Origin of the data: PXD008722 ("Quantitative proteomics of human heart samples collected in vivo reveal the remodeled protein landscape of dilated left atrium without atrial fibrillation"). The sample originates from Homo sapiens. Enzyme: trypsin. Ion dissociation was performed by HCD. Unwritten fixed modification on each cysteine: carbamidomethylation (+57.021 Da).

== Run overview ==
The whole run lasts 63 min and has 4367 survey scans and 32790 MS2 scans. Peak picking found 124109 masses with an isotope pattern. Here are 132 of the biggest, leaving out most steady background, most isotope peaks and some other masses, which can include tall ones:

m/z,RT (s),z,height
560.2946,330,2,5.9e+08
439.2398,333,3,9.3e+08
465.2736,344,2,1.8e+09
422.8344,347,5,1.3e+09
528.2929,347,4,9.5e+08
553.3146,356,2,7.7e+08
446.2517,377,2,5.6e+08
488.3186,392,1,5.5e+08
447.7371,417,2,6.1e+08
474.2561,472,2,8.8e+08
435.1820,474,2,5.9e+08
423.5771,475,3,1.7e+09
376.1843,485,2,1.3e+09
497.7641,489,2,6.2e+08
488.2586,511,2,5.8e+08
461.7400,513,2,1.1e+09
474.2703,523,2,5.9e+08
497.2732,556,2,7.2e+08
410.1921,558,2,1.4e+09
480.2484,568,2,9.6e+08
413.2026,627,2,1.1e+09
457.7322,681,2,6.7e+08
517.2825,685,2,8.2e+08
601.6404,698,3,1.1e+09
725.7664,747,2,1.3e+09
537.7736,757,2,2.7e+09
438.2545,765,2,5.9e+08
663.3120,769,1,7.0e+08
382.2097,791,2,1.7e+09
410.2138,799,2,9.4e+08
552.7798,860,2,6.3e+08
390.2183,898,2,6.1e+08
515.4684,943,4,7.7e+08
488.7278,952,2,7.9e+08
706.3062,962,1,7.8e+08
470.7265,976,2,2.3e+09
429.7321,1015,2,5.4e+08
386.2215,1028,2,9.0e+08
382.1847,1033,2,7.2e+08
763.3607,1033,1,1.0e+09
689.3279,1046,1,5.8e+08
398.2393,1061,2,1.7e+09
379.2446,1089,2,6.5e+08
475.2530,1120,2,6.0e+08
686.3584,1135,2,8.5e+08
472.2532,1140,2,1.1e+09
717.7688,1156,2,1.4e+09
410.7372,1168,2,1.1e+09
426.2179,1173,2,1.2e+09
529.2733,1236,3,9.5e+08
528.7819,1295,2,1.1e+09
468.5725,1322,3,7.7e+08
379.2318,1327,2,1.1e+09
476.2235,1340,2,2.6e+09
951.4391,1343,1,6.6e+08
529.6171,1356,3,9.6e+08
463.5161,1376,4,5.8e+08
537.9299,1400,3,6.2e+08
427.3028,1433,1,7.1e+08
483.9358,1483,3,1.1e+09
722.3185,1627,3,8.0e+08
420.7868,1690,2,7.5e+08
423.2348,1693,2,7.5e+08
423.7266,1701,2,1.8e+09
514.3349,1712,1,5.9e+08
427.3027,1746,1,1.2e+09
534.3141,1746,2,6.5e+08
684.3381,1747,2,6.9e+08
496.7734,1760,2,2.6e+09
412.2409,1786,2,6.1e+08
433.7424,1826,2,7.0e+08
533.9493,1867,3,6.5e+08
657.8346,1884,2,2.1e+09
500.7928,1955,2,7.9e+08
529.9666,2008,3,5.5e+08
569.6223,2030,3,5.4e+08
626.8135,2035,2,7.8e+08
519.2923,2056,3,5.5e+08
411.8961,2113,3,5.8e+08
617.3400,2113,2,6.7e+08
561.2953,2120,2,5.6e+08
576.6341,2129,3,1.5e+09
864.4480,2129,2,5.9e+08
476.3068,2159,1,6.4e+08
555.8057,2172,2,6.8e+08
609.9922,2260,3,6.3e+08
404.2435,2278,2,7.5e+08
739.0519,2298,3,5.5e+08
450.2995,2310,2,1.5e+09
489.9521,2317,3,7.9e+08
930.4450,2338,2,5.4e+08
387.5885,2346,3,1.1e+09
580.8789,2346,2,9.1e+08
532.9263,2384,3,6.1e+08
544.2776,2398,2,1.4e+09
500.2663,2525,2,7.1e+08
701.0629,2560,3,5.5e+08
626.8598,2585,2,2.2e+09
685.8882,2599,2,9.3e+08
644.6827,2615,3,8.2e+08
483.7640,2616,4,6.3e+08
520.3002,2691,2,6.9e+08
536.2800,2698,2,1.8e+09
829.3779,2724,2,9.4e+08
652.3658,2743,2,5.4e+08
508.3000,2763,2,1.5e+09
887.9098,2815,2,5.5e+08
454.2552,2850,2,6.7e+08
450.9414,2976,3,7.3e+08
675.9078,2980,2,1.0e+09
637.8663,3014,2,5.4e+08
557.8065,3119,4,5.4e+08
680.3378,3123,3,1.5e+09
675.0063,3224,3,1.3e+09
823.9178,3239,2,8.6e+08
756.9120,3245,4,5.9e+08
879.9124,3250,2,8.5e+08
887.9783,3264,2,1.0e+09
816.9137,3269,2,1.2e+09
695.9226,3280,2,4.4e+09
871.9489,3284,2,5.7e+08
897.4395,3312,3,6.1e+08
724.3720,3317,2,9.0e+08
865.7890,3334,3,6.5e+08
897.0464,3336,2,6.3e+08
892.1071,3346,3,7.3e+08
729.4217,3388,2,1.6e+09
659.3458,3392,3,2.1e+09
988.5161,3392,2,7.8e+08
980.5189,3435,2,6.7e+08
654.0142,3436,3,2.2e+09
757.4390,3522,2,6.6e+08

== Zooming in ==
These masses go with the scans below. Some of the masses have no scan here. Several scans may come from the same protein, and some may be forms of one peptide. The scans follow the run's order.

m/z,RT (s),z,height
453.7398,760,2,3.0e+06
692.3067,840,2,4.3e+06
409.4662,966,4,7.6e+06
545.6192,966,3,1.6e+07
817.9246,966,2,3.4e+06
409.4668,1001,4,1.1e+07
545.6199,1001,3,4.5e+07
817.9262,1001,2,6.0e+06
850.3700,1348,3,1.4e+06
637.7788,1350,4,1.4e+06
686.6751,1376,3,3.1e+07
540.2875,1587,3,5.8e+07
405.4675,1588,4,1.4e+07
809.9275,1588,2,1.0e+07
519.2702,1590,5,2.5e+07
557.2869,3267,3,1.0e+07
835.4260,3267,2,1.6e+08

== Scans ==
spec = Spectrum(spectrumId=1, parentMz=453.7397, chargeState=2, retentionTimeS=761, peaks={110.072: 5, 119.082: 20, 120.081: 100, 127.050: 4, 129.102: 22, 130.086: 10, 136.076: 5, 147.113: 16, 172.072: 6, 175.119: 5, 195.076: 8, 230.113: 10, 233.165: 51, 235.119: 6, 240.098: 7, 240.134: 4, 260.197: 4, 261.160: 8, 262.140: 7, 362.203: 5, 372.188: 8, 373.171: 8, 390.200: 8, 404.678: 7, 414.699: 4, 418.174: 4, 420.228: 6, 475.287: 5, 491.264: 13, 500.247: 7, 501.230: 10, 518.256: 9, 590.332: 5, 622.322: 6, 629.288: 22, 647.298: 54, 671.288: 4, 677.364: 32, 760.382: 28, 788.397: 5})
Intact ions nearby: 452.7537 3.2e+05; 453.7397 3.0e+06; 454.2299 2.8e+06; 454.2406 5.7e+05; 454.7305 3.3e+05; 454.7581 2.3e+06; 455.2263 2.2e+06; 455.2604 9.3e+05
Peak identities:
| m/z | ion |
|---|---|
| 677.36 | y6 |
| 129.10 | y1-H2O |
| 147.11 | y1 |
| 491.26 | y4 |
| 130.09 | y1-NH3 |
| 230.11 | b2 |
| 420.23 | y3 |
| 788.40 | y7-NH3 |
| 590.33 | y5 |
| 260.20 | y2 |
What it could be:
* TQSVACIK 0.98

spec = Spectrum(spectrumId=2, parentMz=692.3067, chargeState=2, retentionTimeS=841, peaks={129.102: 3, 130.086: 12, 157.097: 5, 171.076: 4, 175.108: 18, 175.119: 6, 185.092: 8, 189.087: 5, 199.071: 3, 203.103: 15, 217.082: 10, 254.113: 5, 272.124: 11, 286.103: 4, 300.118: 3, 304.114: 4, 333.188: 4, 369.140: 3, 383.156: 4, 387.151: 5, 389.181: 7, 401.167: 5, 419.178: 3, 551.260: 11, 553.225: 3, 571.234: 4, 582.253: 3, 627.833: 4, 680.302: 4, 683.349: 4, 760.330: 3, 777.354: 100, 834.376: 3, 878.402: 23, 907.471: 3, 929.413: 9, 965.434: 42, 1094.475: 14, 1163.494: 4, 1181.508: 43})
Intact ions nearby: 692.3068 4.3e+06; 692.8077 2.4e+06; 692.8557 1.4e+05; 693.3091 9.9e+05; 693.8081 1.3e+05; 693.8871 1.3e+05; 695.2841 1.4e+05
Peak identities:
| m/z | ion |
|---|---|
| 777.35 | y7 |
| 1181.51 | y11 |
| 965.43 | y9 |
| 878.40 | y8 |
| 175.11 | a2 |
| 203.10 | b2 |
| 1094.48 | y10 |
| 272.12 | b3-H2O |
| 551.26 | y5 |
| 217.08 | internal-SE |
| 185.09 | b2-H2O |
| 389.18 | y7²⁺ |
| 175.12 | y1 |
| 401.17 | b4-H2O |
| 189.09 | internal-TS |
| 1163.49 | y11-H2O |
| 171.08 | internal-TS-H2O |
| 286.10 | internal-SES-H2O |
| 680.30 | y6 |
| 333.19 | y3 |
| 304.11 | internal-SES |
| 199.07 | internal-SE-H2O |
| 760.33 | y7-NH3 |
| 419.18 | b4 |
| 582.25 | y11-H2O²⁺ |
What it could be:
* TTSESTPESMSAR 0.99

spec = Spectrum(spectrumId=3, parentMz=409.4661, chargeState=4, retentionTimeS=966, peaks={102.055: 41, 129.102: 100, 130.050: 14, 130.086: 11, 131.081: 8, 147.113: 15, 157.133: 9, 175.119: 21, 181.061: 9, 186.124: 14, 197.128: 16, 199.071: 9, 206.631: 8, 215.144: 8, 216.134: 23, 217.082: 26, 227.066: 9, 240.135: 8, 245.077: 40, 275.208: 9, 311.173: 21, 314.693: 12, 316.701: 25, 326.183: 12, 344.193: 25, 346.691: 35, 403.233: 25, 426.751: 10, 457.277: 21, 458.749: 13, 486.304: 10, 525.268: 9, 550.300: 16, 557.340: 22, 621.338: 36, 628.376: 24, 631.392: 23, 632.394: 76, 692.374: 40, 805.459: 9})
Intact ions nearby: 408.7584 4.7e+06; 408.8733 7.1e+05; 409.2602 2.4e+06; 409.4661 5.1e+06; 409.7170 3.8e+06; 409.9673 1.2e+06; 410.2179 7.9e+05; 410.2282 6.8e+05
Peak identities:
| m/z | ion |
|---|---|
| 129.10 | y1-H2O |
| 102.06 | Imm-E |
| 692.37 | y6 |
| 621.34 | y5 |
| 346.69 | y6²⁺ |
| 344.19 | b3 |
| 403.23 | y7²⁺ |
| 628.38 | y6-CH4SO |
| 216.13 | b2 |
| 557.34 | y5-CH4SO |
| 457.28 | b4 |
| 311.17 | y5²⁺ |
| 550.30 | y4 |
| 147.11 | y1 |
| 458.75 | y8-H2O²⁺ |
| 326.18 | b3-H2O |
| 314.69 | y6-CH4SO²⁺ |
| 130.09 | y1-NH3 |
| 486.30 | y4-CH4SO |
| 805.46 | y7 |
| 525.27 | y9²⁺ |
| 275.21 | y2 |
What it could be:
* SKQLEDELAAM(ox)QKK 0.99

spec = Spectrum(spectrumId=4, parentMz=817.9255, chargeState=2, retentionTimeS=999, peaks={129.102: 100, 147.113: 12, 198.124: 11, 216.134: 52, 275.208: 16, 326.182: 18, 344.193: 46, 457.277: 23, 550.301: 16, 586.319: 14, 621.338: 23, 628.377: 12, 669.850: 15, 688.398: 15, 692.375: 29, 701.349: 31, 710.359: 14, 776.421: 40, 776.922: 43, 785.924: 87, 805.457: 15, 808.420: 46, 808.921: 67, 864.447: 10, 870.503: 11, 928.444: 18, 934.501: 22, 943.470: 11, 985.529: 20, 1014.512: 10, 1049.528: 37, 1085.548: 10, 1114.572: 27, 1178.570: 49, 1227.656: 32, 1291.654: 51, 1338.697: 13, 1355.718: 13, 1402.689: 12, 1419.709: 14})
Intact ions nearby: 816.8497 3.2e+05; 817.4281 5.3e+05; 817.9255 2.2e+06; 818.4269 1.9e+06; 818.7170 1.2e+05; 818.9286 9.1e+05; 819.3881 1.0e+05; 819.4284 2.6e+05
Same neutral mass as scan 3, at another charge. Recurring here: that scan's b3, b4, y1, y2, y4, y5, y6 and y7.
Peak identities:
| m/z | ion |
|---|---|
| 129.10 | y1-H2O |
| 785.92 | parent-CH4SO²⁺ |
| 808.92 | parent-H2O²⁺ |
| 216.13 | b2 |
| 1291.65 | y11 |
| 1178.57 | y10 |
| 344.19 | b3 |
| 1049.53 | y9 |
| 1227.66 | y11-CH4SO |
| 701.35 | b6 |
| 692.38 | y6 |
| 1114.57 | y10-CH4SO |
| 457.28 | b4 |
| 621.34 | y5 |
| 934.50 | y8 |
| 985.53 | y9-CH4SO |
| 326.18 | b3-H2O |
| 275.21 | y2 |
| 550.30 | y4 |
| 805.46 | y7 |
| 1419.71 | y12 |
| 710.36 | y12²⁺ |
| 586.32 | b5 |
| 1355.72 | y12-CH4SO |
| 1402.69 | y12-NH3 |
| 628.38 | y6-CH4SO |
| 147.11 | y1 |
| 198.12 | b2-H2O |
| 943.47 | b8 |
| 870.50 | y8-CH4SO |
| 1085.55 | b10 |
| 1014.51 | b9 |
What it could be:
* SKQLEDELAAM(ox)QKK 0.99

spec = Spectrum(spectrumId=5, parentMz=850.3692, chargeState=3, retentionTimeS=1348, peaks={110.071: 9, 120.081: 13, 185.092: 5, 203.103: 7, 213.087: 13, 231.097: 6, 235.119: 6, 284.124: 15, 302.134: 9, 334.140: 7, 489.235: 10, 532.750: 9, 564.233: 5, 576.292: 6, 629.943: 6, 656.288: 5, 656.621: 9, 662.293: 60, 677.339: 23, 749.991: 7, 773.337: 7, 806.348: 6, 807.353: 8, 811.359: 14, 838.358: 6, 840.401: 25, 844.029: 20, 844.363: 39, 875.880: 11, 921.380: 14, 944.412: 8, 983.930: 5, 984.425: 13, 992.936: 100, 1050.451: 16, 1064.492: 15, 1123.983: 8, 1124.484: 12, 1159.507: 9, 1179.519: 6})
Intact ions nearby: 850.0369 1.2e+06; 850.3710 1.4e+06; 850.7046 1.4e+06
Peak identities:
| m/z | ion |
|---|---|
| 992.94 | y16²⁺ |
| 844.36 | parent-NH3³⁺ |
| 840.40 | y6 |
| 677.34 | y5 |
| 844.03 | parent-H2O³⁺ |
| 1050.45 | y17²⁺ |
| 284.12 | b3-H2O |
| 1064.49 | y8 |
| 811.36 | y13²⁺ |
| 120.08 | Imm-F |
| 984.43 | y16-H2O²⁺ M+1 |
| 213.09 | b2-H2O |
| 1124.48 | y18²⁺ M+1 |
| 875.88 | y14²⁺ |
| 489.24 | y7²⁺ |
| 302.13 | b3 |
| 532.75 | y8²⁺ |
| 1159.51 | y19²⁺ |
| 110.07 | Imm-H |
| 944.41 | y15²⁺ |
| 1123.98 | y18²⁺ |
| 334.14 | internal-AFD |
| 773.34 | y19³⁺ |
| 203.10 | a2 |
| 1179.52 | y9 |
| 576.29 | y4 |
| 235.12 | internal-PH |
| 231.10 | b2 |
| 983.93 | y16-H2O²⁺ |
| 564.23 | b5 |
What it could be:
* ETAFDPHEGRNDDSHYTLCQR isolated at M+1 0.99

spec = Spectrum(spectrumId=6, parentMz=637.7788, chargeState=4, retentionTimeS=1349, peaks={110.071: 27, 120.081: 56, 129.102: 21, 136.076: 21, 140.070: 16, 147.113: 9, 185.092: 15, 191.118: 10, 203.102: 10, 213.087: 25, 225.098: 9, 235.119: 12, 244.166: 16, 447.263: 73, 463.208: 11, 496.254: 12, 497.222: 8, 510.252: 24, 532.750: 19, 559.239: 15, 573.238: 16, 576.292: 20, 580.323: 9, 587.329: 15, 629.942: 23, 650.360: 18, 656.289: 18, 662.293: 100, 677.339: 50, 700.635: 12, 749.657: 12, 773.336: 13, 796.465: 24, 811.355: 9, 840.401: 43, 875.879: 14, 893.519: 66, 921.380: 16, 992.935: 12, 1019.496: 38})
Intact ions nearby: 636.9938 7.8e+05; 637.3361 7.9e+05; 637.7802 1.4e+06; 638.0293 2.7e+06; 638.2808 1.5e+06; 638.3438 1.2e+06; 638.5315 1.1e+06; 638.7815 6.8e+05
Peak identities:
| m/z | ion |
|---|---|
| 662.29 | y16³⁺ |
| 120.08 | Imm-F |
| 677.34 | y5 |
| 840.40 | y6 |
| 110.07 | Imm-H |
| 213.09 | b2-H2O |
| 629.94 | y15³⁺ |
| 136.08 | Imm-Y |
| 576.29 | y4 |
| 532.75 | y8²⁺ |
| 875.88 | y14²⁺ |
| 773.34 | y19³⁺ |
| 992.94 | y16²⁺ |
| 235.12 | internal-PH |
| 700.64 | y17³⁺ |
| 749.66 | y18³⁺ |
| 463.21 | y3 |
| 203.10 | a2 |
| 811.36 | y13²⁺ |
| 225.10 | internal-SH |
What it could be:
* ETAFDPHEGRNDDSHYTLCQR 0.99

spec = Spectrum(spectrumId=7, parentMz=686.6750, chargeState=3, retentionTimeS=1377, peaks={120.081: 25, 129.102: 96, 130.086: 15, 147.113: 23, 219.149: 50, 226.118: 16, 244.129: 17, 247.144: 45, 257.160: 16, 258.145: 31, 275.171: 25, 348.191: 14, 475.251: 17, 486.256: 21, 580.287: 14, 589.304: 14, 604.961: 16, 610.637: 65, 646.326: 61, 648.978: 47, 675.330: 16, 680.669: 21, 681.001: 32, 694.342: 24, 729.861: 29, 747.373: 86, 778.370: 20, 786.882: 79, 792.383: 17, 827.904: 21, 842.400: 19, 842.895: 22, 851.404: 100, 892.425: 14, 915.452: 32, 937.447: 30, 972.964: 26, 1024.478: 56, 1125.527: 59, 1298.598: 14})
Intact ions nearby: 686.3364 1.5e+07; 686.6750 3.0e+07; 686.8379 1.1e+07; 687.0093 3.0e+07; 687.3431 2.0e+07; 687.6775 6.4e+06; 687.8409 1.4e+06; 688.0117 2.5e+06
Peak identities:
| m/z | ion |
|---|---|
| 851.40 | y15²⁺ |
| 129.10 | y1-H2O |
| 786.88 | y14²⁺ |
| 610.64 | y16³⁺ |
| 648.98 | y17³⁺ |
| 915.45 | y16²⁺ |
| 681.00 | parent-NH3³⁺ |
| 258.15 | y2-NH3 |
| 729.86 | y13²⁺ |
| 972.96 | y17²⁺ |
| 275.17 | y2 |
| 694.34 | y12²⁺ |
| 147.11 | y1 |
| 842.90 | y15-NH3²⁺ |
| 827.90 | b15²⁺ |
| 680.67 | parent-H2O³⁺ |
| 486.26 | b4 |
| 778.37 | y14-NH3²⁺ |
| 842.40 | y15-H2O²⁺ |
| 475.25 | y4 |
| 792.38 | b14²⁺ |
| 244.13 | internal-DK |
| 675.33 | y6 |
| 257.16 | y2-H2O |
| 130.09 | y1-NH3 |
| 892.43 | b16²⁺ |
| 580.29 | y10²⁺ |
What it could be:
* LDKENALDRAEQAEAEQK 0.99

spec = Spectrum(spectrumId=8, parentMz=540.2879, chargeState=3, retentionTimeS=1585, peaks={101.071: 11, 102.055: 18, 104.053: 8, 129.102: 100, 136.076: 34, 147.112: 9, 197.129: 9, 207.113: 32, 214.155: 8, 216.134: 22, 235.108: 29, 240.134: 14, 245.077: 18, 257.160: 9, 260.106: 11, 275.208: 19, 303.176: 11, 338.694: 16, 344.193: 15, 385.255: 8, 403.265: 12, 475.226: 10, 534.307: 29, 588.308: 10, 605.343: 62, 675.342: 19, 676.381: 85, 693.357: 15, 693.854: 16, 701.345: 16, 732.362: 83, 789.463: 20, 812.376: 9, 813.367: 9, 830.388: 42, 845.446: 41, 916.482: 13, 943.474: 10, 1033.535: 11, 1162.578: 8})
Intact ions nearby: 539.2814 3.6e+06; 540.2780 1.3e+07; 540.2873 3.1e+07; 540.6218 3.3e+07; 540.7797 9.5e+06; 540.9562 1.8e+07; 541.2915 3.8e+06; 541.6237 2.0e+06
Relative to scan 3, the neutral mass is about 15.99 Da lighter. Recurring here: that scan's b2, b3, y1 and y2. Shifted by that mass, divided by the ion's charge: scan 3's y4 to 534.31, y5 to 605.34, y5²⁺ to 303.18, y6 to 676.38, y6²⁺ to 338.69.
Peak identities:
| m/z | ion |
|---|---|
| 129.10 | y1-H2O |
| 676.38 | y6 |
| 605.34 | y5 |
| 830.39 | b7 |
| 534.31 | y4 |
| 216.13 | b2 |
| 789.46 | y7 |
| 275.21 | y2 |
| 245.08 | internal-ED |
| 102.06 | Imm-E |
| 338.69 | y6²⁺ |
| 693.85 | y12-NH3²⁺ |
| 701.35 | b6 |
| 693.36 | y12-H2O²⁺ |
| 344.19 | b3 |
| 403.27 | y3 |
| 1033.54 | y9 |
| 260.11 | internal-MQ |
| 101.07 | Imm-Q |
| 303.18 | y5²⁺ |
| 943.47 | b8 |
| 147.11 | y1 |
| 812.38 | b7-H2O |
| 257.16 | internal-KQ |
| 813.37 | b7-NH3 |
| 385.26 | y3-H2O |
| 1162.58 | y10 |
| 104.05 | Imm-M |
What it could be:
* SKQLEDELAAMQKK 0.99

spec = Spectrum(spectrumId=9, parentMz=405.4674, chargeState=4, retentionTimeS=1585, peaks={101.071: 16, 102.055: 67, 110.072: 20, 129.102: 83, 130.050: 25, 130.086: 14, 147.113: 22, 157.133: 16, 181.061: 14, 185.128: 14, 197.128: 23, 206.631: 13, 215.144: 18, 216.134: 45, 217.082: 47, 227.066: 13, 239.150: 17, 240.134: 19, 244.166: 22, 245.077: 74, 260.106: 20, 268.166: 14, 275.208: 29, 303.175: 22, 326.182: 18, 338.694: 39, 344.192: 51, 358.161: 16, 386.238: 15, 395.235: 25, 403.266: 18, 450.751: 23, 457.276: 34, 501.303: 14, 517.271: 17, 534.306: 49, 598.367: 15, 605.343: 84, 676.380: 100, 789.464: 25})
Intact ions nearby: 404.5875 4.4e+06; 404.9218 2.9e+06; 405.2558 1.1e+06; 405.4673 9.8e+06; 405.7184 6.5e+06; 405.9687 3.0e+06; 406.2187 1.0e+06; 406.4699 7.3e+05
The same neutral mass as scan 8, in a different charge state and at about the same time. The peaks in common include scan 8's y2, y3, y4, y5, y5²⁺, y6, y6²⁺ and y7.
Peak identities:
| m/z | ion |
|---|---|
| 676.38 | y6 |
| 605.34 | y5 |
| 129.10 | y1-H2O |
| 245.08 | internal-ED |
| 102.06 | Imm-E |
| 344.19 | b3 |
| 534.31 | y4 |
| 217.08 | internal-ED-CO |
| 216.13 | b2 |
| 338.69 | y6²⁺ |
| 457.28 | b4 |
| 275.21 | y2 |
| 395.24 | y7²⁺ |
| 789.46 | y7 |
| 450.75 | y8-H2O²⁺ |
| 147.11 | y1 |
| 303.18 | y5²⁺ |
| 260.11 | internal-MQ |
| 403.27 | y3 |
| 326.18 | b3-H2O |
| 517.27 | y9²⁺ |
| 157.13 | internal-LA-CO |
| 101.07 | Imm-Q |
| 358.16 | internal-LED |
| 386.24 | y3-NH3 |
| 185.13 | internal-LA |
| 130.09 | y1-NH3 |
| 227.07 | internal-ED-H2O |
What it could be:
* SKQLEDELAAMQKK 0.99

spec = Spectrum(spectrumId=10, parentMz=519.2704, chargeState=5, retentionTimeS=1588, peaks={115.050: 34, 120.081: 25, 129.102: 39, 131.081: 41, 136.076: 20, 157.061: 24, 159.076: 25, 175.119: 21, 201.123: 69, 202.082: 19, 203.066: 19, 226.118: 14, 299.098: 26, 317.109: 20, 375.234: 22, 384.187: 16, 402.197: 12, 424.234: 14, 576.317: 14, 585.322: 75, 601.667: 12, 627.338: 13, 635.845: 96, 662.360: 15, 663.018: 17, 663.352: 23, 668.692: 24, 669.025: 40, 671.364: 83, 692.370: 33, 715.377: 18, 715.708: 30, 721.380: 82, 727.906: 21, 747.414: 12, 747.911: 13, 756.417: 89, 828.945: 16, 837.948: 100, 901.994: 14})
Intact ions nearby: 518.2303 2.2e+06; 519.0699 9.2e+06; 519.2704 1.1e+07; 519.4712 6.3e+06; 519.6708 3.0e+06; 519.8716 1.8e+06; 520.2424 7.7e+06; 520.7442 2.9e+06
Peak identities:
| m/z | ion |
|---|---|
| 837.95 | y15²⁺ |
| 635.85 | y11²⁺ |
| 756.42 | y14²⁺ |
| 671.36 | y12²⁺ |
| 721.38 | y20³⁺ |
| 585.32 | y10²⁺ |
| 201.12 | internal-IS |
| 131.08 | internal-SA-CO |
| 669.03 | y18³⁺ M+1 |
| 115.05 | b2 |
| 692.37 | y19³⁺ |
| 299.10 | b4-H2O |
| 159.08 | internal-SA |
| 668.69 | y18³⁺ |
| 375.23 | y3 |
| 727.91 | y13²⁺ |
| 175.12 | y1 |
| 317.11 | b4 |
| 136.08 | Imm-Y |
| 202.08 | b3 |
| 203.07 | internal-SD |
| 828.95 | y15-H2O²⁺ |
| 662.36 | y12-H2O²⁺ |
| 424.23 | y11³⁺ |
| 901.99 | y16²⁺ |
| 576.32 | y10-H2O²⁺ |
| 627.34 | y11-NH3²⁺ |
| 747.91 | y14-NH3²⁺ |
| 747.41 | y14-H2O²⁺ |
| 601.67 | y16³⁺ |
What it could be:
* GGSDISASNKYGLATEGTRHTLTVR isolated at M+1 0.99

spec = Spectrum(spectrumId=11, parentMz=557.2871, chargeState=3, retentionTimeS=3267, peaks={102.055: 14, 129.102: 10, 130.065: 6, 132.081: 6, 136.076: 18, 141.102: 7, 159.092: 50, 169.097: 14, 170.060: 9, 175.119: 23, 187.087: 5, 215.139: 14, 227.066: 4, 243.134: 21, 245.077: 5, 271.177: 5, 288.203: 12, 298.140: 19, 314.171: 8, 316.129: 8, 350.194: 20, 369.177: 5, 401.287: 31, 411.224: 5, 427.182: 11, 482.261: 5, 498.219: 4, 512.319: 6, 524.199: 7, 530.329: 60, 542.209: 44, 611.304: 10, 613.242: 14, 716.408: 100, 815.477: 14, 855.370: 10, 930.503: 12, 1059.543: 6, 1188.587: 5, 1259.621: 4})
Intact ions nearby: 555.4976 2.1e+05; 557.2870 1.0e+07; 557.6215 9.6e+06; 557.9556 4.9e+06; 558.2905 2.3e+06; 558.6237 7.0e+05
Peak identities:
| m/z | ion |
|---|---|
| 716.41 | y5 |
| 530.33 | y4 |
| 159.09 | Imm-W |
| 542.21 | internal-PAEED |
| 401.29 | y3 |
| 175.12 | y1 |
| 243.13 | b2 |
| 350.19 | y5-NH3²⁺ |
| 298.14 | internal-EAP |
| 215.14 | a2 |
| 815.48 | y6 |
| 169.10 | internal-AP |
| 102.06 | Imm-E |
| 930.50 | y7 |
| 288.20 | y2 |
| 427.18 | internal-PAEE |
| 855.37 | b8 |
| 611.30 | b6 |
| 316.13 | internal-WE |
| 314.17 | b3 |
| 141.10 | internal-AP-CO |
| 512.32 | y4-H2O |
| 1059.54 | y8 |
| 482.26 | b5 |
| 271.18 | y2-NH3 |
| 245.08 | internal-ED |
| 411.22 | b4 |
| 1188.59 | y9 |
| 369.18 | internal-EAPA |
| 227.07 | internal-ED-H2O |
| 1259.62 | y10 |
What it could be:
* LEAPAEEDVWEILR 0.99

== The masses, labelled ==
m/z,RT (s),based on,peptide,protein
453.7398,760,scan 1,TQSVACIK,COG1
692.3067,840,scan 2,TTSESTPESMSAR,PPP1R3A
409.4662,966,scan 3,SKQLEDELAAM(ox)QKK,TPM3
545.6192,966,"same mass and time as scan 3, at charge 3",SKQLEDELAAM(ox)QKK,TPM3
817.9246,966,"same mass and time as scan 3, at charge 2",SKQLEDELAAM(ox)QKK,TPM3
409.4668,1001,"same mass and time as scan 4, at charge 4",SKQLEDELAAM(ox)QKK,TPM3
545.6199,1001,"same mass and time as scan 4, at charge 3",SKQLEDELAAM(ox)QKK,TPM3
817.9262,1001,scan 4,SKQLEDELAAM(ox)QKK,TPM3
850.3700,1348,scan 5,ETAFDPHEGRNDDSHYTLCQR isolated at M+1,PPP1R3A
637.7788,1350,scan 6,ETAFDPHEGRNDDSHYTLCQR,PPP1R3A
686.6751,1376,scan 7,LDKENALDRAEQAEAEQK,TPM3
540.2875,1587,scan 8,SKQLEDELAAMQKK,TPM3
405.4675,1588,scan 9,SKQLEDELAAMQKK,TPM3
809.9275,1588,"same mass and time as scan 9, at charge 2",SKQLEDELAAMQKK,TPM3
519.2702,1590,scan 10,GGSDISASNKYGLATEGTRHTLTVR isolated at M+1,MYBPC3
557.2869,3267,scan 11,LEAPAEEDVWEILR,MYBPC3
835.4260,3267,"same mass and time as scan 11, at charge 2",LEAPAEEDVWEILR,MYBPC3

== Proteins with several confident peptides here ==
- Scans 2, 5 and 6: 2 peptides of Protein phosphatase 1 regulatory subunit 3A (PPP1R3A, Q16821). These scans cover residues 735-747 and 770-790 of its 1122 residues.
- Scans 3, 4, 7, 8 and 9: 2 peptides of Tropomyosin alpha-3 chain (TPM3, P06753). These scans cover residues 14-31 and 37-50 of its 285 residues.
- Scans 10 and 11: 2 peptides of Myosin-binding protein C, cardiac-type (MYBPC3, Q14896). These scans cover residues 45-69 and 313-326 of its 1274 residues.